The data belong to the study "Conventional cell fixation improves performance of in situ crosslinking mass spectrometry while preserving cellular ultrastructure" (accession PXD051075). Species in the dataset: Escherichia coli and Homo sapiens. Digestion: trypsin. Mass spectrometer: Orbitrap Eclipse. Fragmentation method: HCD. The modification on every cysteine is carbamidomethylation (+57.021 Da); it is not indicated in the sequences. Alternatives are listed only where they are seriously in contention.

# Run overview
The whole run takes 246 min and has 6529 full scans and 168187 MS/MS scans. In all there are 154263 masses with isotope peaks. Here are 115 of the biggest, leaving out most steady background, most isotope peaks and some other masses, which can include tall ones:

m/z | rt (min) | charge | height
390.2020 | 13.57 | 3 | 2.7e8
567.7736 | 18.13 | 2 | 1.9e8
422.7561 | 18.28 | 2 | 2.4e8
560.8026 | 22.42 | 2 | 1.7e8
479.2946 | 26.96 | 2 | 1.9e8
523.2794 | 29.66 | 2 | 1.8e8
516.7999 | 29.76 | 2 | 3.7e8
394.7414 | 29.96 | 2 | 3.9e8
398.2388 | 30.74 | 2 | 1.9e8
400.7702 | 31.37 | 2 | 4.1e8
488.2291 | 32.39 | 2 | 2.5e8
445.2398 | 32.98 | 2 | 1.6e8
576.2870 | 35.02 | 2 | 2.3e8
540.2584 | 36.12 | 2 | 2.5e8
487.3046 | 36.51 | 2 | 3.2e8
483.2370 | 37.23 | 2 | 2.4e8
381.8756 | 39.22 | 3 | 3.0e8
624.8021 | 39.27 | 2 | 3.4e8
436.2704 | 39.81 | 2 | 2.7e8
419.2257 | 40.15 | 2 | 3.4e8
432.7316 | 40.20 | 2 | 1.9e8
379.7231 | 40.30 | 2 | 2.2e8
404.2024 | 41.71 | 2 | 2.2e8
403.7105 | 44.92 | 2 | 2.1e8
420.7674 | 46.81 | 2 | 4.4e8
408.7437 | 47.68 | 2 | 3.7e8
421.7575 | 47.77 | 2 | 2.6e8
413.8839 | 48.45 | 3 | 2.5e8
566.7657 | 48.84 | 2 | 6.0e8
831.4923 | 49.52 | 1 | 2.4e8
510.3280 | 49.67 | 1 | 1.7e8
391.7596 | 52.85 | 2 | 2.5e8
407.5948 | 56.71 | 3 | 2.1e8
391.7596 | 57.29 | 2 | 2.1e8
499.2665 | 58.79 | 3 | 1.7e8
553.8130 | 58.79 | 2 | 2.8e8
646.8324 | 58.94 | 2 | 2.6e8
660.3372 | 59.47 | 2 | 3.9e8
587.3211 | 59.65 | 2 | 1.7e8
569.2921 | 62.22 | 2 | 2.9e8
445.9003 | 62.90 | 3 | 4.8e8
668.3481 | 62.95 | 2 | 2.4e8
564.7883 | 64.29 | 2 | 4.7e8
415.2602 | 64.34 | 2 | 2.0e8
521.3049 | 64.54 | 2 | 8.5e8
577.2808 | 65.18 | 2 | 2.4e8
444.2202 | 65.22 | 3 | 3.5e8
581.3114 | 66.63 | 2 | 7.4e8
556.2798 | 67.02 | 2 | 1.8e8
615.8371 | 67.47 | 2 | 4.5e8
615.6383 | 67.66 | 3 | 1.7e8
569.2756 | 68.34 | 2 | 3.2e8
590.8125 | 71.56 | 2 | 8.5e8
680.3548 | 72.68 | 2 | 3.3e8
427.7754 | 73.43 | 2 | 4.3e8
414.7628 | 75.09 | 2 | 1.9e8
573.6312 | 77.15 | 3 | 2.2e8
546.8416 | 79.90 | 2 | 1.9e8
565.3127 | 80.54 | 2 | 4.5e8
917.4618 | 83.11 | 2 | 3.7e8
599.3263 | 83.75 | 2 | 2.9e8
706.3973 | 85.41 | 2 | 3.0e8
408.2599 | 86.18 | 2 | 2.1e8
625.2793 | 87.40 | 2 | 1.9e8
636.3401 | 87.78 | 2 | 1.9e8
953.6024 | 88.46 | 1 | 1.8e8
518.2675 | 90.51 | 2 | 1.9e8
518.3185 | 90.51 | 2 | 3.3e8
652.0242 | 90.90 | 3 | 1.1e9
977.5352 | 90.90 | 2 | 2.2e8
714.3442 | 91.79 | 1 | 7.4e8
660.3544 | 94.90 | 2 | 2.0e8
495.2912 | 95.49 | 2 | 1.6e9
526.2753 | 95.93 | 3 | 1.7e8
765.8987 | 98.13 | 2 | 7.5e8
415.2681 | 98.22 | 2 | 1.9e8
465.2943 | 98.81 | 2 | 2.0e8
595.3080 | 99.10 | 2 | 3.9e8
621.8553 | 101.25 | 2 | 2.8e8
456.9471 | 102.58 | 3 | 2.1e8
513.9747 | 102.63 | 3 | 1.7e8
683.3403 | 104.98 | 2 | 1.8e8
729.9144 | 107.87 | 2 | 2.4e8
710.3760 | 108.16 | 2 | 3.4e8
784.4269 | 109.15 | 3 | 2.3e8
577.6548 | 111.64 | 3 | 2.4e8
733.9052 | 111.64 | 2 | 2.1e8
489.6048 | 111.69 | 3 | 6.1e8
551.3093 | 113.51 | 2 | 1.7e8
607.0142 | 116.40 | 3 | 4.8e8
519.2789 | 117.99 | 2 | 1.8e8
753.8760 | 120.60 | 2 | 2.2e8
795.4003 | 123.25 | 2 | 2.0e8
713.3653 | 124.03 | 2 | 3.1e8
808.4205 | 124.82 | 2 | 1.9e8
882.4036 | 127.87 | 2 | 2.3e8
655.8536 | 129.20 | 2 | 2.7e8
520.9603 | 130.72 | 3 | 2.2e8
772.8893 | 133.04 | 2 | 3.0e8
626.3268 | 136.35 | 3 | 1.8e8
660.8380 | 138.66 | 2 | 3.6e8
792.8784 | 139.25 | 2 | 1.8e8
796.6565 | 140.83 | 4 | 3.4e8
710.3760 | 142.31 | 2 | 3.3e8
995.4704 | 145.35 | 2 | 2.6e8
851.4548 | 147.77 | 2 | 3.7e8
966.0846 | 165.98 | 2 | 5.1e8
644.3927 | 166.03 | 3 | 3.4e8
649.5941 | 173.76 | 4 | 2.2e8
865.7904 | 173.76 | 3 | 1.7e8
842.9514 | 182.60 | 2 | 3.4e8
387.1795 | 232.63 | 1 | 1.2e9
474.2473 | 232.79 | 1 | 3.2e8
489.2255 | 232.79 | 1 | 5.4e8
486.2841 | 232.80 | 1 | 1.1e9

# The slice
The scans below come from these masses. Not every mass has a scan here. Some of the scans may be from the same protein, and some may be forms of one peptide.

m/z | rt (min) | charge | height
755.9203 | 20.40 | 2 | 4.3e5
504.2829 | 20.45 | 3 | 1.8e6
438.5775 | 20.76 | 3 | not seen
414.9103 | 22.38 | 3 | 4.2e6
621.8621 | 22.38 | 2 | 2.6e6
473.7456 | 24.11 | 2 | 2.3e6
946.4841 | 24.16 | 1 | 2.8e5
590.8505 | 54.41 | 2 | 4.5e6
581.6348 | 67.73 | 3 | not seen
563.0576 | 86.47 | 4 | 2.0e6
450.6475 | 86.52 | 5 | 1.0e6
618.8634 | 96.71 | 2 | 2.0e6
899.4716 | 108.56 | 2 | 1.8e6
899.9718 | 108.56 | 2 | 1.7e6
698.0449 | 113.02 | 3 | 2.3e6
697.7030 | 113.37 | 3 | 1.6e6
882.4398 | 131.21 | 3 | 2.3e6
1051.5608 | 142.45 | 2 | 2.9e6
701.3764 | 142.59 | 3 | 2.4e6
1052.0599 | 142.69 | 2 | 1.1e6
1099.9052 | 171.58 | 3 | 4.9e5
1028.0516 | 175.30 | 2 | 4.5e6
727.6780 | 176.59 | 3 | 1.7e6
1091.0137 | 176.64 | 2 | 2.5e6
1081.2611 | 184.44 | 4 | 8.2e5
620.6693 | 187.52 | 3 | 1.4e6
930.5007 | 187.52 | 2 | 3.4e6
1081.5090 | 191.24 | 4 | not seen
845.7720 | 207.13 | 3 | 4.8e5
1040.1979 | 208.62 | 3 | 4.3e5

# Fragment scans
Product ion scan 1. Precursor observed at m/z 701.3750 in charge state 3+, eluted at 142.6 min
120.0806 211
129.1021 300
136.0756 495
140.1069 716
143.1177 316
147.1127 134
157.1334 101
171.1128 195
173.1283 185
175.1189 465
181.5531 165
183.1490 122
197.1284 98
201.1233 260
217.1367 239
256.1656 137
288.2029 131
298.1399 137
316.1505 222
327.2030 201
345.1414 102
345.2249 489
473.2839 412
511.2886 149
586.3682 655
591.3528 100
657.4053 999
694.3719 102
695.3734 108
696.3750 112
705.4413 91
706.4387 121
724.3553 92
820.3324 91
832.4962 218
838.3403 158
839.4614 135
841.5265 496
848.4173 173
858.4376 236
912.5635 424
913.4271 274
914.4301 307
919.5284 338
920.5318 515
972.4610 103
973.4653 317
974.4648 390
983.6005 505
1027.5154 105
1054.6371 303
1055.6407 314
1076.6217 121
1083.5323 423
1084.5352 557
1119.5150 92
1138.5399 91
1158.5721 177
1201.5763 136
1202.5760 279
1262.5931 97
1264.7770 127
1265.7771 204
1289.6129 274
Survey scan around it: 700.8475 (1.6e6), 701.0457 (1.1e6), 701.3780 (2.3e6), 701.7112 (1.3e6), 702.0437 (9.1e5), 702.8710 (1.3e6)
Best hit: AVYTQDCPLAAAK(prop)AIQGLR
Estimated confidence: highly likely
Protein: Alanine--tRNA ligase, cytoplasmic (AARS1, P49588)
Ions assigned: 657.4053 y6, 586.3682 y5, 983.6005 y9, 841.5265 y7, 136.0756 immonium Y, 345.2249 y3, 175.1189 y1, 912.5635 y8, 473.2839 y4, 143.1177 a2, 1055.6407 y10 M+1, 1054.6371 y10, 327.2030 internal AAK(prop), 171.1128 b2, 838.3403 b7, 256.1656 internal LAA, 288.2029 y2, 1264.7770 y12, 695.3734 precursor-H2O^3+, 345.1414 internal TQD, 1119.5150 b10, 820.3324 b7-H2O

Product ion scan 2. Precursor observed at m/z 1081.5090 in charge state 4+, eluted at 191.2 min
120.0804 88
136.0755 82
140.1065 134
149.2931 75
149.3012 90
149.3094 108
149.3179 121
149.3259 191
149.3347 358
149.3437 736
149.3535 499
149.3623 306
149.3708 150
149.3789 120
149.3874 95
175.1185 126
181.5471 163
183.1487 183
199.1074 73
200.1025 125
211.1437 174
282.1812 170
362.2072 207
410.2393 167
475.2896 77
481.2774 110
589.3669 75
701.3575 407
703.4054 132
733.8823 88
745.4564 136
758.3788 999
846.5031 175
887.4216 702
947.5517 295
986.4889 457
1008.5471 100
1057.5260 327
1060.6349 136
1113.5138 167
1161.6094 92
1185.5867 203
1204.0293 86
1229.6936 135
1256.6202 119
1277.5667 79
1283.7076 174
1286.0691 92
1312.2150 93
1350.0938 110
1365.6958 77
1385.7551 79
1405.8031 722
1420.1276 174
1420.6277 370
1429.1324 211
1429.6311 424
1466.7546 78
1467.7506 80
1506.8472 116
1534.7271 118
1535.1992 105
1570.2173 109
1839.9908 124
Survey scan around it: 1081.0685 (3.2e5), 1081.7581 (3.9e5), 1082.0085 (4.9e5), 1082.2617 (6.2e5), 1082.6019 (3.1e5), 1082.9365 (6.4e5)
Best hit: EMQEN(deam)DASMRDVVFNYLHATAFQGTPLAQAVEGPSENVR
Estimated confidence: about even
Other contenders: EMQENDASMRDVVFN(deam)YLHATAFQGTPLAQAVEGPSENVR [about even]
Protein: Cytochrome b-c1 complex subunit 1, mitochondrial (UQCRC1, P31930), if the peptide is right
Ions assigned for the first candidate: 758.3788 y7, 887.4216 y8, 986.4889 y9, 1429.6311 b25^2+ M+1, 701.3575 y6, 1420.6277 b25-NH3^2+, 1057.5260 y10, 1429.1324 b25^2+, 1185.5867 y11, 1420.1276 b25-H2O^2+, 282.1812 internal PLA, 410.2393 internal PLAQ, 175.1185 y1, 1256.6202 y12, 1350.0938 b23^2+, 481.2774 internal PLAQA, 1286.0691 b22^2+, 120.0804 immonium F, 733.8823 y14^2+, 1204.0293 b21-NH3^2+, 136.0755 immonium Y, 1467.7506 y14 M+1, 1466.7546 y14

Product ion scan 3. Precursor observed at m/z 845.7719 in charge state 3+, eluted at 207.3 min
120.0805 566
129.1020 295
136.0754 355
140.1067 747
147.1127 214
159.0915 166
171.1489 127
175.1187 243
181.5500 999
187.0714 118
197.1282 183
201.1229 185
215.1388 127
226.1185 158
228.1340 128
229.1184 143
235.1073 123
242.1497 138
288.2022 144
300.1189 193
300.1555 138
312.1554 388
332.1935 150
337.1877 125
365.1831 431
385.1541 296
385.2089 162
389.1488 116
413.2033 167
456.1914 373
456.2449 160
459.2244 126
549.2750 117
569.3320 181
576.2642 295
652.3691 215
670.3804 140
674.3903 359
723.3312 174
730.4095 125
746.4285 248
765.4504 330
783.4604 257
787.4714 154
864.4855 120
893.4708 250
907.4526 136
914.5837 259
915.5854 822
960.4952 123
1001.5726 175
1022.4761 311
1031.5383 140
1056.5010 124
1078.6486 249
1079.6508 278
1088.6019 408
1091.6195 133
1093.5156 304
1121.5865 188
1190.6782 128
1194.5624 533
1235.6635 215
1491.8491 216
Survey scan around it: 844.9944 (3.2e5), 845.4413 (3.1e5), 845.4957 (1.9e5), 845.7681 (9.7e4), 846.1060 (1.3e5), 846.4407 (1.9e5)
Best hit: SQGK(prop)GAGGEDLIMLDIYAIEELR picked at isotope +1
Estimated confidence: about even
Protein: Alanine--tRNA ligase, cytoplasmic (AARS1, P49588), if the peptide is right
Ions assigned: 136.0754 immonium Y, 893.4708 y7, 175.1187 y1, 1121.5865 y9, 288.2022 y2, 730.4095 y6, 1056.5010 b11

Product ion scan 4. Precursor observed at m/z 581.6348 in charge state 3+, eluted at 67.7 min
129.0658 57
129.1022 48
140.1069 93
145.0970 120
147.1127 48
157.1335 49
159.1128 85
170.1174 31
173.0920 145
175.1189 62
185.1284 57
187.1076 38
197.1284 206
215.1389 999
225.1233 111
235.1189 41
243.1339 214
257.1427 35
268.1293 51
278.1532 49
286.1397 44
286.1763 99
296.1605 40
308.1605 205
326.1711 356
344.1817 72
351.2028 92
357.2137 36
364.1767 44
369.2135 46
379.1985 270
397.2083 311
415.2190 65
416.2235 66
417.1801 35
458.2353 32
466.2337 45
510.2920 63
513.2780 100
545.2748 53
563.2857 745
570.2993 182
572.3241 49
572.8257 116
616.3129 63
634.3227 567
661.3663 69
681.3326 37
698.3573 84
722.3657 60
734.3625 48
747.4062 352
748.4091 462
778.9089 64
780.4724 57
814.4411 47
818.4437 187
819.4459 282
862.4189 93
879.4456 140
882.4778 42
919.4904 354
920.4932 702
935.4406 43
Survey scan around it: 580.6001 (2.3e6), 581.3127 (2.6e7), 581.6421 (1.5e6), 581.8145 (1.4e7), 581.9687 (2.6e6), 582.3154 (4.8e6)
Best hit: SVLGEADQ(deam)KGSLVAPDR
Estimated confidence: less likely
Protein: Alanine--tRNA ligase, cytoplasmic (AARS1, P49588), if the peptide is right
Ions assigned: 159.1128 a2, 175.1189 y1, 814.4411 y8, 187.1076 b2, 357.2137 b4, 458.2353 y4

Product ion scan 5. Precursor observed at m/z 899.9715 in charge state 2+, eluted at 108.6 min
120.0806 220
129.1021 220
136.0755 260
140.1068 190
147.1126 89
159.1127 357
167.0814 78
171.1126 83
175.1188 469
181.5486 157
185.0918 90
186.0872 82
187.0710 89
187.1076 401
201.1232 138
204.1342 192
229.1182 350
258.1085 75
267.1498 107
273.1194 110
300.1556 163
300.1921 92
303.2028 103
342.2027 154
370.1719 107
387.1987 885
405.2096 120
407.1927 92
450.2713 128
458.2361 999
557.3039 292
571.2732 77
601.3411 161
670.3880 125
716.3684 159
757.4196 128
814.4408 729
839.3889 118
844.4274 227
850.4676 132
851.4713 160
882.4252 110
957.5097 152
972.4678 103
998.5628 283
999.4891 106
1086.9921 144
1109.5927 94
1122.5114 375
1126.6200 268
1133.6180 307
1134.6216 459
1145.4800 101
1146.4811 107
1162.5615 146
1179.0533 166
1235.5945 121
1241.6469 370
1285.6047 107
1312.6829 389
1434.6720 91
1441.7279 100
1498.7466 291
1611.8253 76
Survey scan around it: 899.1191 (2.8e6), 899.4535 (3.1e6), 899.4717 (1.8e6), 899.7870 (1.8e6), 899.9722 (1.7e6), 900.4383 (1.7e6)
Best hit: SVLGEADQK(prop)GSLVAPDR picked at isotope +1
Estimated confidence: highly likely
Protein: Alanine--tRNA ligase, cytoplasmic (AARS1, P49588)
Ions assigned: 458.2361 y4, 387.1987 y3, 814.4408 y8, 175.1188 y1, 187.1076 b2, 1312.6829 y12, 1241.6469 b12, 159.1127 a2, 1498.7466 y14, 998.5628 y9, 1126.6200 y10, 300.1556 internal LGE, 201.1232 internal SL, 757.4196 y7, 670.3880 y6, 273.1194 y2-NH3, 370.1719 y3-NH3, 1441.7279 y13, 1109.5927 y10-NH3, 300.1921 b3, 187.0710 internal GE, 171.1126 internal LG, 1611.8253 y15, 258.1085 internal GEA

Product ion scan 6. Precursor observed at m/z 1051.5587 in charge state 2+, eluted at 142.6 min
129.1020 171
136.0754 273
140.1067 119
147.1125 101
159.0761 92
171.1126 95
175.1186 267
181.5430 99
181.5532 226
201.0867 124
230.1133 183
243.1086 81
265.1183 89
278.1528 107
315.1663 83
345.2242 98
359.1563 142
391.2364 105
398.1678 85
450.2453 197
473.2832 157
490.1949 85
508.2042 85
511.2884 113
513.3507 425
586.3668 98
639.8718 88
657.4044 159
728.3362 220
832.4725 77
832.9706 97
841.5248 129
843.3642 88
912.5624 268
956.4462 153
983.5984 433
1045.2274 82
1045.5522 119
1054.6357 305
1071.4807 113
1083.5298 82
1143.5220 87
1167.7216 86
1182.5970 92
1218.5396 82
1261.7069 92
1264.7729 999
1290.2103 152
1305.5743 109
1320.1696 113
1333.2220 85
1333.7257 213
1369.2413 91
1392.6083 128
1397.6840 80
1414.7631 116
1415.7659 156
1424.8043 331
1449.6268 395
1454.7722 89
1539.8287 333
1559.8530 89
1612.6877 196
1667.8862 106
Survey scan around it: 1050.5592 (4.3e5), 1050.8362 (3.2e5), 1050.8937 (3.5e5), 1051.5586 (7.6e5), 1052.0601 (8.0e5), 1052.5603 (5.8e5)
The same neutral mass as scan 1, in a different charge state and at about the same time. Shared peaks include scan 1's y4, y5, y6, y7, y8, y9, y10 and y12.
Best hit: AVYTQDCPLAAAK(prop)AIQGLR
Estimated confidence: highly likely
Protein: Alanine--tRNA ligase, cytoplasmic (AARS1, P49588)
Ions assigned: 1264.7729 y12, 983.5984 y9, 1539.8287 y14, 1424.8043 y13, 1054.6357 y10, 136.0754 immonium Y, 912.5624 y8, 175.1186 y1, 230.1133 internal TQ, 657.4044 y6, 473.2832 y4, 841.5248 y7, 1667.8862 y15, 345.2242 y3, 586.3668 y5, 171.1126 b2, 265.1183 internal YT, 1167.7216 y11, 508.2042 internal YTQD

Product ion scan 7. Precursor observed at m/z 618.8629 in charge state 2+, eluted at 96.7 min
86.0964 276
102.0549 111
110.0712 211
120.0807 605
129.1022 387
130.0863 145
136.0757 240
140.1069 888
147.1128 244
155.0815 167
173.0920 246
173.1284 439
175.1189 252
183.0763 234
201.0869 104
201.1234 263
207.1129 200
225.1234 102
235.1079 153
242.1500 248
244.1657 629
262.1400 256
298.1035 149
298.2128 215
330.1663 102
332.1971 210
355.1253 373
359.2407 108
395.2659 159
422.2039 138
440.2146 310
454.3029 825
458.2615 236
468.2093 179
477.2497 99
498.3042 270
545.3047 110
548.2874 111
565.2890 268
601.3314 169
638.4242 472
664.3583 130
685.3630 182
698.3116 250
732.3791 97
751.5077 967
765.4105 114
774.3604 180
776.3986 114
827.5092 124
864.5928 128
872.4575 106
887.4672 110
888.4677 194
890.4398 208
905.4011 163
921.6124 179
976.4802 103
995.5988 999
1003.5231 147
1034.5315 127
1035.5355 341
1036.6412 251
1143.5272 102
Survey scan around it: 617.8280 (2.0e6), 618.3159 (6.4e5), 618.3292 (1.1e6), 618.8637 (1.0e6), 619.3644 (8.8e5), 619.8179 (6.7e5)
Best hit: EADGILK(prop)PLPK
Estimated confidence: highly likely
Protein: Alanine--tRNA ligase, cytoplasmic (AARS1, P49588)
Ions assigned: 751.5077 y6, 454.3029 y4, 244.1657 y2, 638.4242 y5, 129.1022 y1-H2O, 355.1253 b4-H2O, 86.0964 immonium L/I, 1036.6412 y9, 173.0920 a2, 147.1128 y1, 183.0763 b2-H2O, 921.6124 y8, 468.2093 b5-H2O, 395.2659 internal LK(prop)P, 298.1035 b3-H2O, 130.0863 y1-NH3, 864.5928 y7, 765.4105 b7-H2O, 102.0549 a1, 201.0869 b2

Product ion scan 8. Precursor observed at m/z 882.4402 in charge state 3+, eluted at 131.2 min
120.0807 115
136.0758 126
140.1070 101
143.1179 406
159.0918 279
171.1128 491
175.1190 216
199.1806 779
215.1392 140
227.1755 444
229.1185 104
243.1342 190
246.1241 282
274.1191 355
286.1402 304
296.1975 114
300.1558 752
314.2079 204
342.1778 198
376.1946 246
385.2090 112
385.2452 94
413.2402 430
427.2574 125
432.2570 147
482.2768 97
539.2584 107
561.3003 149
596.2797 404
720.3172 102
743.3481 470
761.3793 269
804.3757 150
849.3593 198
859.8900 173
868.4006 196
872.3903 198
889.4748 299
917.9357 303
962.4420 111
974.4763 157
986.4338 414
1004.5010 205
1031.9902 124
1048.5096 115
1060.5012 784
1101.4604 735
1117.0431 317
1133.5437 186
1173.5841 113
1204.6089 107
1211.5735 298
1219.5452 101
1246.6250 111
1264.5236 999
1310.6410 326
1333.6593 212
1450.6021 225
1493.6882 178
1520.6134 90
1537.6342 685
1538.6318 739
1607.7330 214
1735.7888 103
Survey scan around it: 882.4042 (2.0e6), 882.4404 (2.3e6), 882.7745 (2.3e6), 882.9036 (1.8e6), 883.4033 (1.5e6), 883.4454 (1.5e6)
Best hit: AVELLGDIVQNCSLEDSQIEKER
Estimated confidence: almost certain
Protein: Cytochrome b-c1 complex subunit 1, mitochondrial (UQCRC1, P31930)
Ions assigned: 1060.5012 y18^2+, 300.1558 b3, 171.1128 b2, 413.2402 b4, 143.1179 a2, 1117.0431 y19^2+, 286.1402 internal LGD, 917.9357 y15^2+, 889.4748 y7, 175.1190 y1, 1607.7330 y13, 1333.6593 y11, 1004.5010 y8, 342.1778 internal VQN, 868.4006 y14^2+, 1133.5437 y9, 1493.6882 y12, 859.8900 y14-NH3^2+, 974.4763 y16^2+, 804.3757 y13^2+, 561.3003 y4, 432.2570 y3, 1031.9902 y17^2+, 1173.5841 y20^2+, 385.2090 internal GDIV, 1246.6250 y10, 1735.7888 y14, 385.2452 a4
Looks chimeric with: LISWYDNEFGYSNR (2+, m/z 882.40): 227.1755 b2, 314.2079 b3, 376.1946 y3, 539.2584 y4, 596.2797 y5, 743.3481 y6, 872.3903 y7, 986.4338 y8, 1101.4604 y9, 1264.5236 y10, 1450.6021 y11, 1537.6342 y12

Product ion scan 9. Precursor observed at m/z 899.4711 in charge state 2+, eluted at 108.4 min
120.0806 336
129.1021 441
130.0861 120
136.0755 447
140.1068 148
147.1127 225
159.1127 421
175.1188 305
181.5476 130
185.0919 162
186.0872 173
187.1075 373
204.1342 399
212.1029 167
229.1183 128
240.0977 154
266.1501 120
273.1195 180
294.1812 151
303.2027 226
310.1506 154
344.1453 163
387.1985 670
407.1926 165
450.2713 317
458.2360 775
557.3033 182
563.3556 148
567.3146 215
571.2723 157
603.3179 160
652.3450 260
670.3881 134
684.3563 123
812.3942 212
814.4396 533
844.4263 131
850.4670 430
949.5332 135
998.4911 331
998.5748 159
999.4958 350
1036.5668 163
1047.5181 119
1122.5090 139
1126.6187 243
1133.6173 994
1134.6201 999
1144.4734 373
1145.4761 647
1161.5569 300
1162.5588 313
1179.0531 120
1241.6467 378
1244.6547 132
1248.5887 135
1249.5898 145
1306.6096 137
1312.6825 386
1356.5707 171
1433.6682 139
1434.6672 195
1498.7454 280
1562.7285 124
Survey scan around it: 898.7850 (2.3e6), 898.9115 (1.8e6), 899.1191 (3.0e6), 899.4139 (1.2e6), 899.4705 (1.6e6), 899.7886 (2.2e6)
Best hit: SVLGEADQK(prop)GSLVAPDR
Estimated confidence: highly likely
Protein: Alanine--tRNA ligase, cytoplasmic (AARS1, P49588)
Ions assigned: 458.2360 y4, 387.1985 y3, 814.4396 y8, 159.1127 a2, 1312.6825 y12, 1241.6467 b12, 187.1075 b2, 175.1188 y1, 1498.7454 y14, 1126.6187 y10, 273.1195 y2-NH3, 670.3881 y6

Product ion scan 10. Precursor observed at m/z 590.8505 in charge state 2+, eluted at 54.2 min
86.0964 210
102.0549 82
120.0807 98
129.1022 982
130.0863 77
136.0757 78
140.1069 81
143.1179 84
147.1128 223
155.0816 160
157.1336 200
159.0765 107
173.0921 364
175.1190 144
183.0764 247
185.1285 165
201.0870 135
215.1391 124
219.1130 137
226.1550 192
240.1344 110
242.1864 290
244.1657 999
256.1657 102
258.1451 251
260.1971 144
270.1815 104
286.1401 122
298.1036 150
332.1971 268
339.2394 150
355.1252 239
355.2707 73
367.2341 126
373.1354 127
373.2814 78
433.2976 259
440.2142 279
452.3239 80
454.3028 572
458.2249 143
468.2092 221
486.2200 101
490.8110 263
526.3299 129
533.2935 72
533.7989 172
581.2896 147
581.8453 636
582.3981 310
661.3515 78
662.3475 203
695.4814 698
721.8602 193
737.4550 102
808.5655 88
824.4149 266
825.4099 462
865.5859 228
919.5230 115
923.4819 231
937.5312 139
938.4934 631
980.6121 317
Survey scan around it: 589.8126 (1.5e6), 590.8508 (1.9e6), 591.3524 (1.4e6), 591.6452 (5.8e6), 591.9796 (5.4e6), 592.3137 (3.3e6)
Relative to scan 7, the neutral mass is about 56.02 Da lighter. The peaks in common include scan 7's b2, y1, y2 and y4. Moved by the same mass: that scan's y5 to 582.3981, y6 to 695.4814, y7 to 808.5655, y8 to 865.5859, y9 to 980.6121.
Best hit: EADGILKPLPK
Estimated confidence: almost certain
Protein: Alanine--tRNA ligase, cytoplasmic (AARS1, P49588)
Ions assigned: 244.1657 y2, 129.1022 y1-H2O, 695.4814 y6, 581.8453 precursor-H2O^2+, 454.3028 y4, 173.0921 a2, 980.6121 y9, 582.3981 y5, 490.8110 y9^2+, 433.2976 y8^2+, 183.0764 b2-H2O, 355.1252 b4-H2O, 865.5859 y8, 147.1128 y1, 468.2092 b5-H2O, 86.0964 immonium L/I, 226.1550 y2-H2O, 298.1036 b3-H2O, 339.2394 y3-H2O, 581.2896 b6-H2O, 458.2249 a5, 937.5312 b9, 201.0870 b2, 526.3299 y10^2+, 373.1354 b4, 286.1401 internal DGI, 919.5230 b9-H2O, 486.2200 b5, 808.5655 y7, 102.0549 a1, 452.3239 internal ILKP, 130.0863 y1-NH3
Looks chimeric with: IKLYSESLAR (2+, m/z 590.34): 175.1190 y1, 242.1864 b2, 355.2707 b3, 662.3475 y6, 825.4099 y7, 938.4934 y8

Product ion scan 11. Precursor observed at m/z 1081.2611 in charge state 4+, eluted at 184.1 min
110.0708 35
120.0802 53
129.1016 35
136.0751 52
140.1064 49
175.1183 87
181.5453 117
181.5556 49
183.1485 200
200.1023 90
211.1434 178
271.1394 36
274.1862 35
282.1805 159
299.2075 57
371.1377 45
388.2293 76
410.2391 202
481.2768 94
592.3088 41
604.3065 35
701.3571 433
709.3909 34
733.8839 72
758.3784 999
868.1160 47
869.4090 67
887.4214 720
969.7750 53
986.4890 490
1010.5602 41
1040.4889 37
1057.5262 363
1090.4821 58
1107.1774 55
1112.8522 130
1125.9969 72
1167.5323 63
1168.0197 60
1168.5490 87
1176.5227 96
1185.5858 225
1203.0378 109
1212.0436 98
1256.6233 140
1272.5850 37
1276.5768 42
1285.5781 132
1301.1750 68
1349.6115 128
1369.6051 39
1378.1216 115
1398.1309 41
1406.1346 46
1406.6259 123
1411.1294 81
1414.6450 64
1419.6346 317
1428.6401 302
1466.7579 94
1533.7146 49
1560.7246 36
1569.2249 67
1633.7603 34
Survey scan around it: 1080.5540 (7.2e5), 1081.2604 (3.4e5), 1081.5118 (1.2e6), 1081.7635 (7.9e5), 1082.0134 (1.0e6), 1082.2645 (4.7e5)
Best hit: EMQENDASMRDVVFNYLHATAFQGTPLAQAVEGPSENVR
Estimated confidence: almost certain
Protein: Cytochrome b-c1 complex subunit 1, mitochondrial (UQCRC1, P31930)
Ions assigned: 758.3784 y7, 887.4214 y8, 986.4890 y9, 701.3571 y6, 1057.5262 y10, 1419.6346 b25-H2O^2+, 1428.6401 b25^2+, 1185.5858 y11, 410.2391 internal PLAQ, 183.1485 internal PL-CO, 211.1434 internal PL, 282.1805 internal PLA, 1256.6233 y12, 1285.5781 b22^2+, 1112.8522 b30^3+, 1349.6115 b23^2+, 1378.1216 b24^2+, 1203.0378 b21-H2O^2+, 1212.0436 b21^2+, 1176.5227 b20^2+, 1466.7579 y14, 481.2768 internal PLAQA, 200.1023 internal AQ, 1168.5490 y11-NH3, 175.1183 y1, 388.2293 y3, 733.8839 y14^2+, 1125.9969 b19^2+, 869.4090 y8-H2O, 1569.2249 b28^2+, 1168.0197 b20-NH3^2+, 1090.4821 b18^2+, 120.0802 immonium F, 136.0751 immonium Y, 1533.7146 b27^2+, 371.1377 b3-H2O, 1276.5768 b22-H2O^2+, 1369.6051 b24-NH3^2+, 1560.7246 b28-NH3^2+, 271.1394 internal AQA, 604.3065 y5, 274.1862 y2, 110.0708 immonium H

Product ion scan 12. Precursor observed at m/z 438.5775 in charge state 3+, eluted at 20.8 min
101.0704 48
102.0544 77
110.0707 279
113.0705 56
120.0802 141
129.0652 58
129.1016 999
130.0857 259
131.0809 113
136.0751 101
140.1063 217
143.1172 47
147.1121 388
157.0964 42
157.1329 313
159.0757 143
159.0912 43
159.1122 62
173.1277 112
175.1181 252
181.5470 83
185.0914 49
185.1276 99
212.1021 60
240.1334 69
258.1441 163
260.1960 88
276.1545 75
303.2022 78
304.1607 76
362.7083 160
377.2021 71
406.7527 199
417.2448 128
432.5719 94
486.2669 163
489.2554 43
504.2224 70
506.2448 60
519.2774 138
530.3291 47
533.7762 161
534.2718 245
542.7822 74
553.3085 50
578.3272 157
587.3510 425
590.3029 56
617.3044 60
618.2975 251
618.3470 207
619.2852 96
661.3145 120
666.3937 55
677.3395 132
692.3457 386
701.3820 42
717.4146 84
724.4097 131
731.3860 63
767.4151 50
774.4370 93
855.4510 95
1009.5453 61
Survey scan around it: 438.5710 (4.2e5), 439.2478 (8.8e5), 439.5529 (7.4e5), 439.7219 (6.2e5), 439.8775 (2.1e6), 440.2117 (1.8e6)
Best hit: GTK(prop)NRPGSALEK
Estimated confidence: highly likely
Protein: Cytochrome b-c1 complex subunit 1, mitochondrial (UQCRC1, P31930)
Ions assigned: 129.1016 y1-H2O, 147.1121 y1, 130.0857 y1-NH3, 258.1441 y2-H2O, 486.2669 y9^2+, 578.3272 y10^2+, 159.0757 b2, 131.0809 a2, 432.5719 precursor-H2O^3+, 102.0544 immonium E, 276.1545 y2, 767.4151 b7, 701.3820 y7

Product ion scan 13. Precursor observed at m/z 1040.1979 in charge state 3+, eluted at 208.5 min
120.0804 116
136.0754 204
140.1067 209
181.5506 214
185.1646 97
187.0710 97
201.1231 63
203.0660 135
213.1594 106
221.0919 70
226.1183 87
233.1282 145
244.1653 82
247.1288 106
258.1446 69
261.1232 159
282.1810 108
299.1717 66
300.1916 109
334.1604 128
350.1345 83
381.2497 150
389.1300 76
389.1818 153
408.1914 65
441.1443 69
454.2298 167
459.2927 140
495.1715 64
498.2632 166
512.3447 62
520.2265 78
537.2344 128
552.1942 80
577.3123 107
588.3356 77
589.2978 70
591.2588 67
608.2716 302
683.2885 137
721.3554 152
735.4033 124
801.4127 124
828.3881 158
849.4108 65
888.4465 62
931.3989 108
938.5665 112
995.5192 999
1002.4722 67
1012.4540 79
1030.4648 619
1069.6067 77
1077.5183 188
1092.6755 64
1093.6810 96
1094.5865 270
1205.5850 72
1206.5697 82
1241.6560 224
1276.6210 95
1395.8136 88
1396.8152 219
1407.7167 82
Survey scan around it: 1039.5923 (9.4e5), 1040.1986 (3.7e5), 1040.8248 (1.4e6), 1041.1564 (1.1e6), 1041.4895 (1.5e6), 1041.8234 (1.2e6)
Best hit: LVSVLQNK(prop)MSNYDTDLFVPYFEAIQK
Estimated confidence: about even
Protein: Alanine--tRNA ligase, cytoplasmic (AARS1, P49588), if the peptide is right
Ions assigned: 995.5192 y8, 608.2716 internal PYFEA, 1094.5865 y9, 1241.6560 y10, 136.0754 immonium Y, 498.2632 y8^2+, 721.3554 internal PYFEAI, 381.2497 b4-H2O, 459.2927 y4, 537.2344 internal PYFE, 735.4033 y6, 120.0804 immonium F, 938.5665 b8, 300.1916 b3, 282.1810 b3-H2O, 213.1594 b2, 185.1646 a2, 588.3356 y5, 1069.6067 b9, 258.1446 y2-NH3, 408.1914 internal PYF, 495.1715 internal YDTD, 512.3447 b5

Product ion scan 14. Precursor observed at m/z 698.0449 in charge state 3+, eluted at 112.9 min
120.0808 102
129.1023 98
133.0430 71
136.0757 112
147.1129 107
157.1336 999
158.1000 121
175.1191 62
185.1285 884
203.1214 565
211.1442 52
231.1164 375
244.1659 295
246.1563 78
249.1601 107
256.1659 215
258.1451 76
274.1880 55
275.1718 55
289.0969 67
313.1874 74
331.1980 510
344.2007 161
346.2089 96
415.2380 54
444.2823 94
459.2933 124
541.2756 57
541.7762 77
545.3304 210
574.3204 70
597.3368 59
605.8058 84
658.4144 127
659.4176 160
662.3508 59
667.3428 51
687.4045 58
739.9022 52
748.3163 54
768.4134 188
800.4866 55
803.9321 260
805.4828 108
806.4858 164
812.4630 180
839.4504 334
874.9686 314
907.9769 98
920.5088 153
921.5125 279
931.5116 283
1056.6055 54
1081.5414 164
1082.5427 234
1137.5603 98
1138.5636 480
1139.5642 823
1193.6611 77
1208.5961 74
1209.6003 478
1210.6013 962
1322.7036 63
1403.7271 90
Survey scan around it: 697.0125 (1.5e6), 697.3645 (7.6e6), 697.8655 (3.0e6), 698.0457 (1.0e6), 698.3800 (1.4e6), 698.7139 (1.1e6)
Best hit: MVLAAAGGVEHQQLLDLAQK
Estimated confidence: almost certain
Protein: Cytochrome b-c1 complex subunit 1, mitochondrial (UQCRC1, P31930)
Ions assigned: 203.1214 a2, 231.1164 b2, 839.4504 y16^2+, 874.9686 y17^2+, 931.5116 y18^2+, 803.9321 y15^2+, 256.1659 internal LAA, 768.4134 y14^2+, 344.2007 b3, 459.2933 y4, 147.1129 y1, 129.1023 y1-H2O, 346.2089 y3, 1193.6611 y10, 258.1451 y2-NH3, 313.1874 internal LAQ, 574.3204 y5, 1322.7036 y11, 597.3368 y10^2+, 687.4045 y6, 275.1718 y2, 800.4866 y7, 1056.6055 y9, 415.2380 b4, 739.9022 y13^2+

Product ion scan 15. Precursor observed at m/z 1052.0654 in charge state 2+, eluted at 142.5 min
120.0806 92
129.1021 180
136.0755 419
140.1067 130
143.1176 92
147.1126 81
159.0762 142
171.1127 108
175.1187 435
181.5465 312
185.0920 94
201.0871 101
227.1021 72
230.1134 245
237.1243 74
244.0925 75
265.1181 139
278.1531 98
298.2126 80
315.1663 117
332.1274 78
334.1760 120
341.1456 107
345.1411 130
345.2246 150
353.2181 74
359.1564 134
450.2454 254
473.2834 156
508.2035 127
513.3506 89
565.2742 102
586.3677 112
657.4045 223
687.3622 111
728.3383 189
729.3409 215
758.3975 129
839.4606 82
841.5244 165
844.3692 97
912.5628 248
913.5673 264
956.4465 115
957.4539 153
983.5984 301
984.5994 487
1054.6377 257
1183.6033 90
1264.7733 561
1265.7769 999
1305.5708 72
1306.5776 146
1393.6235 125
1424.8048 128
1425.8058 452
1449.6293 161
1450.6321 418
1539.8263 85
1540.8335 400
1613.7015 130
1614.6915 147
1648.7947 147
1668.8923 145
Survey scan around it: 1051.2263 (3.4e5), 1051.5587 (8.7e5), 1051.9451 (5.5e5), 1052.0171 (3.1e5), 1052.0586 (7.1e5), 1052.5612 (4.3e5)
Best hit: AVYTQDCPLAAAK(prop)AIQGLR picked at isotope +1
Estimated confidence: highly likely
Protein: Alanine--tRNA ligase, cytoplasmic (AARS1, P49588)
Ions assigned: 1265.7769 y12 M+1, 1264.7733 y12, 984.5994 y9 M+1, 1425.8058 y13 M+1, 175.1187 y1, 136.0755 immonium Y, 1540.8335 y14 M+1, 983.5984 y9, 913.5673 y8 M+1, 1054.6377 y10, 912.5628 y8, 657.4045 y6, 841.5244 y7, 473.2834 y4, 345.2246 y3, 345.1411 internal TQD, 1424.8048 y13, 508.2035 internal YTQD, 334.1760 b3, 586.3677 y5, 171.1127 b2, 143.1176 a2, 1539.8263 y14, 353.2181 internal PLAA

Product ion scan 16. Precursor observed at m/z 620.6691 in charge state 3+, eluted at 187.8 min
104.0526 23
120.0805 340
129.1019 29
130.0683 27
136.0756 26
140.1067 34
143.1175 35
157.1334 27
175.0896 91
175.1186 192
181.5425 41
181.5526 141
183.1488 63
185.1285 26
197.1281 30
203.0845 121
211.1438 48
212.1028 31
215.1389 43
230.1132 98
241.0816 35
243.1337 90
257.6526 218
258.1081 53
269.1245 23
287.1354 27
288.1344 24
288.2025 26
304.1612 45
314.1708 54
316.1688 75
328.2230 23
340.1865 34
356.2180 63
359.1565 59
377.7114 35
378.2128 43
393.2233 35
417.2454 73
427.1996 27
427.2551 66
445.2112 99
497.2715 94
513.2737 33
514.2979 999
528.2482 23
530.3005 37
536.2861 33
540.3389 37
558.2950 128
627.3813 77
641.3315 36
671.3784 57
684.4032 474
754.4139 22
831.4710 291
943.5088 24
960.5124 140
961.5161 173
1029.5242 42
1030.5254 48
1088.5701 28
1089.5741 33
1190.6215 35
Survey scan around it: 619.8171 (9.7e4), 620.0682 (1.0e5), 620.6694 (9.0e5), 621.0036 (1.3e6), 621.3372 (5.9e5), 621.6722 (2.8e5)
Best hit: MALELLTQEFGIPIER
Estimated confidence: almost certain
Protein: Alanine--tRNA ligase, cytoplasmic (AARS1, P49588)
Ions assigned: 514.2979 y4, 684.4032 y6, 120.0805 immonium F, 831.4710 y7, 257.6526 y4^2+, 175.1186 y1, 960.5124 y8, 558.2950 b5, 203.0845 b2, 445.2112 b4, 230.1132 internal TQ, 497.2715 y4-NH3, 175.0896 a2, 243.1337 internal LE, 627.3813 y5, 316.1688 b3, 417.2454 y3, 427.2551 internal ALEL, 356.2180 internal LEL, 183.1488 internal IP-CO, 359.1565 internal TQE, 671.3784 b6, 314.1708 internal ALE, 258.1081 internal QE, 211.1438 internal IP, 1030.5254 b9 M+1, 304.1612 y2, 215.1389 internal LT, 1029.5242 b9, 530.3005 a5, 340.1865 internal PIE, 1089.5741 y9 M+1, 212.1028 internal TQ-H2O, 197.1281 internal LT-H2O, 1088.5701 y9, 157.1334 internal AL-CO, 287.1354 y2-NH3, 427.1996 b4-H2O, 185.1285 internal AL, 328.2230 internal LLT, 104.0526 immonium M, 754.4139 b7-H2O

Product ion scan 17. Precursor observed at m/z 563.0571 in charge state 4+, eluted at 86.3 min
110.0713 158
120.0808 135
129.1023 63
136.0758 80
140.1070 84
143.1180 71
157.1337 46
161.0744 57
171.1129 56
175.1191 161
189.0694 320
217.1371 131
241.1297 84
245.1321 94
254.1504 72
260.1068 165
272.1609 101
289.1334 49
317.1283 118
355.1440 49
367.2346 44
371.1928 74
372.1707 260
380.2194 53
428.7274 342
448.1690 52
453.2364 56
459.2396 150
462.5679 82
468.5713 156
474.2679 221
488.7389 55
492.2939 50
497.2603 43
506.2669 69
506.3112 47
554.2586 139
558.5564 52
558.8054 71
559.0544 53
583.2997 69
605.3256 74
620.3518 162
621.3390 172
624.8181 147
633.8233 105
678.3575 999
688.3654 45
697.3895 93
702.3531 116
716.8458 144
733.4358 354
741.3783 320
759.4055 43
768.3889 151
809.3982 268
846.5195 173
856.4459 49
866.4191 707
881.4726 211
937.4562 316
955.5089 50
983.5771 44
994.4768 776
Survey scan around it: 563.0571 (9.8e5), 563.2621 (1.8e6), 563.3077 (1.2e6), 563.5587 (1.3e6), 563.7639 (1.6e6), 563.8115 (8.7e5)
Best hit: RRPIMSN(deam)HTATHILNFALR
Estimated confidence: highly likely
Protein: Alanine--tRNA ligase, cytoplasmic (AARS1, P49588)
Ions assigned: 733.4358 y6, 428.7274 b7^2+, 846.5195 y7, 620.3518 y5, 175.1191 y1, 110.0713 immonium H, 468.5713 b12^3+, 624.8181 b11-H2O^2+, 120.0808 immonium F, 702.3531 b12^2+, 633.8233 b11^2+, 697.3895 y12^2+, 558.8054 precursor-NH3^4+, 583.2997 b10^2+, 506.2669 b13^3+, 488.7389 b8-NH3^2+, 559.0544 precursor-NH3^4+ M+1, 558.5564 precursor-H2O^4+, 492.2939 y8^2+, 856.4459 b7, 506.3112 y4, 983.5771 y8, 497.2603 b8^2+

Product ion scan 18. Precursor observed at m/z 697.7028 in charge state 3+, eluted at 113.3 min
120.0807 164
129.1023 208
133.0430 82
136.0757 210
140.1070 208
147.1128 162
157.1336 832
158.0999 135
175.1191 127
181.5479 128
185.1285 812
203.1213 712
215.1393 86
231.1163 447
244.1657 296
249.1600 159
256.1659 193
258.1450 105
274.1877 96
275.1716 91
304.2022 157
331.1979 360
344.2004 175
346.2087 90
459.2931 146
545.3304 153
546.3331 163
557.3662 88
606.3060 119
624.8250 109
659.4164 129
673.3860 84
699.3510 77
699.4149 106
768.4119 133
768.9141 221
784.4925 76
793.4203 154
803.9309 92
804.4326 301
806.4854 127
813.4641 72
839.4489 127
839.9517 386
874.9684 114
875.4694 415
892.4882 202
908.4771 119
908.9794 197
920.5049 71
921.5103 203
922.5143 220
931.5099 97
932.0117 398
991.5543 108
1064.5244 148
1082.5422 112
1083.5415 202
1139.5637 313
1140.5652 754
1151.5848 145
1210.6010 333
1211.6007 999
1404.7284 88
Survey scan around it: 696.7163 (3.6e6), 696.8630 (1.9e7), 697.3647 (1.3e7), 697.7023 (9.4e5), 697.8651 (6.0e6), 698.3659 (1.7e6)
Best hit: unknown

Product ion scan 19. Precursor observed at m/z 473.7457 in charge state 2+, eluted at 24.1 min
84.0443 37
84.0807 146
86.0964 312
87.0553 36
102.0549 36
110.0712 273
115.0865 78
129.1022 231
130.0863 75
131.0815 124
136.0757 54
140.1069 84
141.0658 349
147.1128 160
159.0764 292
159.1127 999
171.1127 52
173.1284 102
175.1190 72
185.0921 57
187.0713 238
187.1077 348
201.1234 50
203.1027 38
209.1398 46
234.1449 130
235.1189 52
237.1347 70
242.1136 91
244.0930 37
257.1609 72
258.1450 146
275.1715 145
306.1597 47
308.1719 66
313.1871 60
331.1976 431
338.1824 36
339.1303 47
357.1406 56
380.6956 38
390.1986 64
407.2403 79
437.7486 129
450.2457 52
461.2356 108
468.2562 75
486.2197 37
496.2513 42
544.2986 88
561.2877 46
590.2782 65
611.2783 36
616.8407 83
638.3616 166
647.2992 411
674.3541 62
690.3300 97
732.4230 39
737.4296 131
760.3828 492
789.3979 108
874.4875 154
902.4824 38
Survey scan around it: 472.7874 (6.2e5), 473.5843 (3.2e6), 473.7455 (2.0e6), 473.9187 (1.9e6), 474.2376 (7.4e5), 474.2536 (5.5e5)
Compared with scan 9, the neutral mass is about 851.45 Da lighter. Recurring here: scan 9's b2. Shifted by that mass: that scan's y10 to 275.1715 (y2 here), y12 to 461.2356 (y4 here), y14 to 647.2992 (y6 here).
Best hit: SVLGEADQK
Estimated confidence: almost certain
Protein: Alanine--tRNA ligase, cytoplasmic (AARS1, P49588)
Ions assigned: 159.1127 a2, 760.3828 y7, 647.2992 y6, 187.1077 b2, 86.0964 immonium L/I, 129.1022 y1-H2O, 147.1128 y1, 84.0807 immonium K-NH3, 258.1450 y2-NH3, 275.1715 y2, 461.2356 y4, 130.0863 y1-NH3, 257.1609 y2-H2O, 590.2782 y5, 390.1986 y3, 380.6956 y7^2+, 84.0443 immonium E-H2O, 102.0549 immonium E

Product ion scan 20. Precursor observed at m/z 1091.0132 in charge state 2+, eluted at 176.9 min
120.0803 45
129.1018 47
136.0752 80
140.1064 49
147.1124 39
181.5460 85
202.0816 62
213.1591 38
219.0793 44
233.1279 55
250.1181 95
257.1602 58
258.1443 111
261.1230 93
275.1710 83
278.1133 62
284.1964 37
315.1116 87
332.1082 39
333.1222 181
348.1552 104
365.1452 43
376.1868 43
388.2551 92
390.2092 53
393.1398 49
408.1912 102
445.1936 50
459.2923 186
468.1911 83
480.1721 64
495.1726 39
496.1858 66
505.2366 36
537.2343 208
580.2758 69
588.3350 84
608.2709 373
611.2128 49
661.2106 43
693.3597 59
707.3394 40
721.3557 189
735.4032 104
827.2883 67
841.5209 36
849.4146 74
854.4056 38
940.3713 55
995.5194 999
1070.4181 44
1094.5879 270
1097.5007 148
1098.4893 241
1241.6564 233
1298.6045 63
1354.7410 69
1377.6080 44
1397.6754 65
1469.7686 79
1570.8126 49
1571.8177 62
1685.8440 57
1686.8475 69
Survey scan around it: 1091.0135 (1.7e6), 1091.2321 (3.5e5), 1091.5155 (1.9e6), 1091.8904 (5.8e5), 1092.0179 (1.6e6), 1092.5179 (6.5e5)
Best hit: MSNYDTDLFVPYFEAIQK
Estimated confidence: almost certain
Protein: Alanine--tRNA ligase, cytoplasmic (AARS1, P49588)
Ions assigned: 995.5194 y8, 608.2709 internal PYFEA, 1094.5879 y9, 1241.6564 y10, 537.2343 internal PYFE, 721.3557 internal PYFEAI, 459.2923 y4, 333.1222 b3, 258.1443 y2-NH3, 348.1552 internal FEA, 735.4032 y6, 408.1912 internal PYF, 250.1181 internal NY-CO, 261.1230 internal PY, 388.2551 y3, 315.1116 b3-H2O, 588.3350 y5, 468.1911 a4, 275.1710 y2, 136.0752 immonium Y, 1469.7686 y12, 1354.7410 y11, 1686.8475 y14 M+1, 827.2883 b7, 496.1858 b4, 480.1721 internal SNYD, 1571.8177 y13 M+1, 278.1133 internal NY, 202.0816 internal SN, 257.1602 y2-H2O, 1685.8440 y14, 233.1279 internal PY-CO, 940.3713 b8, 445.1936 internal DTDL, 393.1398 internal NYD, 611.2128 b5, 1570.8126 y13, 129.1018 y1-H2O, 120.0803 immonium F, 1070.4181 b9-NH3, 219.0793 b2, 365.1452 internal SNY, 376.1868 internal DLF, 147.1124 y1, 332.1082 internal DTD, 495.1726 internal YDTD

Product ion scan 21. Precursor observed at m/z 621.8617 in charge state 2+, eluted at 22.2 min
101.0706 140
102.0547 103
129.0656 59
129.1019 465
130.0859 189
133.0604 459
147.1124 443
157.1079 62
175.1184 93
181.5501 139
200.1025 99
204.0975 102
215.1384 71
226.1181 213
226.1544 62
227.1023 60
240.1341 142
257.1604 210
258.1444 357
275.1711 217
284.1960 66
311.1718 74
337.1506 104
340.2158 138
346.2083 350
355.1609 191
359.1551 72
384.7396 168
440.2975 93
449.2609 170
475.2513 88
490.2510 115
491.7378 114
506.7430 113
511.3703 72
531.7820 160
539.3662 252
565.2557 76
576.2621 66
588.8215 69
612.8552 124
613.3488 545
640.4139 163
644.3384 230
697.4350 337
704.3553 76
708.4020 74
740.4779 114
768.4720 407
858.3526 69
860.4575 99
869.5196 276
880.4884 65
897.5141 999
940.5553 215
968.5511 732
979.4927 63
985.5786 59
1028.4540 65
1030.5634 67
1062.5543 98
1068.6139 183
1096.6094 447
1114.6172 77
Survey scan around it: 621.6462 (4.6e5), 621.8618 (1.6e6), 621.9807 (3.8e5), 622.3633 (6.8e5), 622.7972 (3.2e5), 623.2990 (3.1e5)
Best hit: RIVAVTGAEAQK
Estimated confidence: almost certain
Protein: Alanine--tRNA ligase, cytoplasmic (AARS1, P49588)
Ions assigned: 897.5141 b9, 968.5511 b10, 613.3488 precursor-NH3^2+, 129.1019 y1-H2O, 1096.6094 b11, 147.1124 y1, 768.4720 b8, 258.1444 y2-NH3, 346.2083 y3, 697.4350 b7, 869.5196 a9, 539.3662 b5, 275.1711 y2, 940.5553 a10, 257.1604 y2-H2O, 130.0859 y1-NH3, 1068.6139 a11, 449.2609 b9^2+, 384.7396 b8^2+, 640.4139 b6, 101.0706 immonium Q, 340.2158 b7-H2O^2+, 612.8552 precursor-H2O^2+, 740.4779 a8, 102.0547 immonium E, 200.1025 internal AQ, 440.2975 b4, 475.2513 y4, 704.3553 y7, 359.1551 internal TGAE, 511.3703 a5, 284.1960 internal IVA, 880.4884 b9-NH3, 129.0656 internal GA

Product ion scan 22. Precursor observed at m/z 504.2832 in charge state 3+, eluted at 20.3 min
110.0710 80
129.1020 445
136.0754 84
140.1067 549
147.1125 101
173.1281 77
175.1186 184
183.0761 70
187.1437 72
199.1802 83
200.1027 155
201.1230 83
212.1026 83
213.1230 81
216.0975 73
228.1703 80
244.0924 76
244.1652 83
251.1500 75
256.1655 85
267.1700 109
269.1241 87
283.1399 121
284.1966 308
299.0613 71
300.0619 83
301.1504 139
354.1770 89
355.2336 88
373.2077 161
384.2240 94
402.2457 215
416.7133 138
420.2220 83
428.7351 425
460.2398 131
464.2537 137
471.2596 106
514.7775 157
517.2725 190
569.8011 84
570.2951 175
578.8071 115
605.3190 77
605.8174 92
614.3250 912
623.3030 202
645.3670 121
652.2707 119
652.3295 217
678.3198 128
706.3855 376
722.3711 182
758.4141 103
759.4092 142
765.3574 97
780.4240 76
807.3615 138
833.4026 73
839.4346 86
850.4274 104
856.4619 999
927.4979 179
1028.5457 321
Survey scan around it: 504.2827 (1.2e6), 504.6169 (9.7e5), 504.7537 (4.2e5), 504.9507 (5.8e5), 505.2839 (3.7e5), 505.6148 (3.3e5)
Best hit: VK(prop)AQTAPNKDVQR
Estimated confidence: highly likely
Protein: Alanine--tRNA ligase, cytoplasmic (AARS1, P49588)
Ions assigned: 856.4619 y7, 614.3250 y11^2+, 428.7351 y7^2+, 706.3855 y12^2+, 1028.5457 y9, 284.1966 b2, 402.2457 y3, 517.2725 y4, 175.1186 y1, 927.4979 y8, 570.2951 y10-NH3^2+, 514.7775 y9^2+, 200.1027 internal AQ, 759.4092 y6, 301.1504 internal AQT, 464.2537 y8^2+, 645.3670 y5, 283.1399 internal APN, 578.8071 y10^2+, 267.1700 b2-NH3, 471.2596 y12^3+, 384.2240 internal K(prop)AQ, 605.8174 y11-NH3^2+, 355.2336 b3, 839.4346 y7-NH3, 256.1655 internal K(prop)A, 569.8011 y10-H2O^2+, 212.1026 internal PN, 420.2220 y7-NH3^2+, 228.1703 internal K(prop)A-CO, 605.3190 y11-H2O^2+

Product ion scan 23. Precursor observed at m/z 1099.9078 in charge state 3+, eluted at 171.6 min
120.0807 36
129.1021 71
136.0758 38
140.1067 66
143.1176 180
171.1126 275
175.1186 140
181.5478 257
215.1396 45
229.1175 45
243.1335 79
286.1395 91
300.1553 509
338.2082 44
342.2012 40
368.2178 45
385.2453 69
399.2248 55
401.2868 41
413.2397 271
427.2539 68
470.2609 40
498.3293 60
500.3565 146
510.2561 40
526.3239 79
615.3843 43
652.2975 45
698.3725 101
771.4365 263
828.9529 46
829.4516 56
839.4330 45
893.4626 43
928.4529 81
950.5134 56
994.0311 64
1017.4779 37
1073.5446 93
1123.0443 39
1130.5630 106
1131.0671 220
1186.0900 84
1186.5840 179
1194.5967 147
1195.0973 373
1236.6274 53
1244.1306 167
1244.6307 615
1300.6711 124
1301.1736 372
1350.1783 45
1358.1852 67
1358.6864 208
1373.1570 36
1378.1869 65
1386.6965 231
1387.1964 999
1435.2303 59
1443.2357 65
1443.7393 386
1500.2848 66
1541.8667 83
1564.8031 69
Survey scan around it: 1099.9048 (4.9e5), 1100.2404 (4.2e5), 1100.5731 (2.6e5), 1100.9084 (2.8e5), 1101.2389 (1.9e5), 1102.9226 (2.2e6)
Relative to scan 8, this peptide measures about 652.40 Da heavier. The peaks in common include that scan's b2, b3, b4 and y1. Shifted by that mass, divided by the ion's charge: that scan's y7 to 1541.8667 (y12 here), y13^2+ to 1130.5630 (y18^2+ here), y14^2+ to 1194.5967 (y19^2+ here), y15^2+ to 1244.1306 (y20^2+ here), y16^2+ to 1300.6711 (y21^2+ here).
Best hit: AVELLGDIVQNCSLEDSQIEK(prop)ERDVILR
Estimated confidence: more likely than not
Protein: Cytochrome b-c1 complex subunit 1, mitochondrial (UQCRC1, P31930), if the peptide is right
Ions assigned: 300.1553 b3, 1195.0973 y19^2+ M+1, 1301.1736 y21^2+ M+1, 171.1126 b2, 413.2397 b4, 771.4365 y12^2+, 1386.6965 y23^2+, 1131.0671 y18^2+ M+1, 1358.6864 y22^2+ M+1, 143.1176 a2, 1186.5840 y19-NH3^2+ M+1, 1244.1306 y20^2+, 1194.5967 y19^2+, 500.3565 y4, 175.1186 y1, 1300.6711 y21^2+, 1130.5630 y18^2+, 698.3725 b7, 1073.5446 y17^2+, 286.1395 internal LGD, 1186.0900 y19-NH3^2+, 1541.8667 y12, 526.3239 b5, 385.2453 a4, 427.2539 internal IEK(prop), 1358.1852 y22^2+, 1378.1869 y23-NH3^2+, 1443.2357 y24^2+, 498.3293 a5, 829.4516 y13^2+ M+1, 399.2248 internal LLGD, 828.9529 y13^2+, 615.3843 y5, 893.4626 y14^2+, 401.2868 y3, 342.2012 internal VEL

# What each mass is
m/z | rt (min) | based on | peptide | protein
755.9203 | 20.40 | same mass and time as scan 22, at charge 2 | VK(prop)AQTAPNKDVQR | AARS1
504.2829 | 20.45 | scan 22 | VK(prop)AQTAPNKDVQR | AARS1
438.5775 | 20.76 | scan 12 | GTK(prop)NRPGSALEK | UQCRC1
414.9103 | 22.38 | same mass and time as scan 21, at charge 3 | RIVAVTGAEAQK | AARS1
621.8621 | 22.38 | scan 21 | RIVAVTGAEAQK | AARS1
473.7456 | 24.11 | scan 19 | SVLGEADQK | AARS1
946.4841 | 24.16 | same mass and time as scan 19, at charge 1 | SVLGEADQK | AARS1
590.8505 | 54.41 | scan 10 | EADGILKPLPK | AARS1
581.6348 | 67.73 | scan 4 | SVLGEADQ(deam)KGSLVAPDR (only a guess) | AARS1, if the peptide is right
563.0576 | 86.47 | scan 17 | RRPIMSN(deam)HTATHILNFALR | AARS1
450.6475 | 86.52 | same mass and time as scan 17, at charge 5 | RRPIMSN(deam)HTATHILNFALR | AARS1
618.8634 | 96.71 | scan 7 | EADGILK(prop)PLPK | AARS1
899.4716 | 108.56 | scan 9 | SVLGEADQK(prop)GSLVAPDR | AARS1
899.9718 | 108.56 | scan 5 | SVLGEADQK(prop)GSLVAPDR picked at isotope +1 | AARS1
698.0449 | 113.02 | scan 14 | MVLAAAGGVEHQQLLDLAQK | UQCRC1
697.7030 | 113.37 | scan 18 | unknown | -
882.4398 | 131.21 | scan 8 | AVELLGDIVQNCSLEDSQIEKER | UQCRC1
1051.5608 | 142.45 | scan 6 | AVYTQDCPLAAAK(prop)AIQGLR | AARS1
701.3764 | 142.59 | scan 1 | AVYTQDCPLAAAK(prop)AIQGLR | AARS1
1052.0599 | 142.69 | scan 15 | AVYTQDCPLAAAK(prop)AIQGLR picked at isotope +1 | AARS1
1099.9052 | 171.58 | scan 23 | AVELLGDIVQNCSLEDSQIEK(prop)ERDVILR (uncertain) | UQCRC1, if the peptide is right
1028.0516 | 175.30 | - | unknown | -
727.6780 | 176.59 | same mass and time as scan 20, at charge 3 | MSNYDTDLFVPYFEAIQK | AARS1
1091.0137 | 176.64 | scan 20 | MSNYDTDLFVPYFEAIQK | AARS1
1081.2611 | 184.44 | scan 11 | EMQENDASMRDVVFNYLHATAFQGTPLAQAVEGPSENVR | UQCRC1
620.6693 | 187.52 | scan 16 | MALELLTQEFGIPIER | AARS1
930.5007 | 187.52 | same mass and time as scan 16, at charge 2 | MALELLTQEFGIPIER | AARS1
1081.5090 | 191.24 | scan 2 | EMQEN(deam)DASMRDVVFNYLHATAFQGTPLAQAVEGPSENVR (only a guess) | UQCRC1, if the peptide is right
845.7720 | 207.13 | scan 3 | SQGK(prop)GAGGEDLIMLDIYAIEELR picked at isotope +1 (only a guess) | AARS1, if the peptide is right
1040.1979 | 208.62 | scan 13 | LVSVLQNK(prop)MSNYDTDLFVPYFEAIQK (only a guess) | AARS1, if the peptide is right

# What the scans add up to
- Scans 1, 5, 6, 7, 9, 10, 15, 16, 17, 19, 20, 21 and 22: 9 peptides of Alanine--tRNA ligase, cytoplasmic (AARS1, P49588). These scans cover residues 117-132, 225-235, 255-272, 598-633, 665-683, 751-762 and 781-793 of its 968 residues. Scans 3, 4 and 13 may belong here too.
- Scans 8, 11, 12 and 14: 4 peptides of Cytochrome b-c1 complex subunit 1, mitochondrial (UQCRC1, P31930). These scans cover residues 100-111, 143-165, 171-209 and 229-248 of its 480 residues. Scans 2 and 23 may belong here too.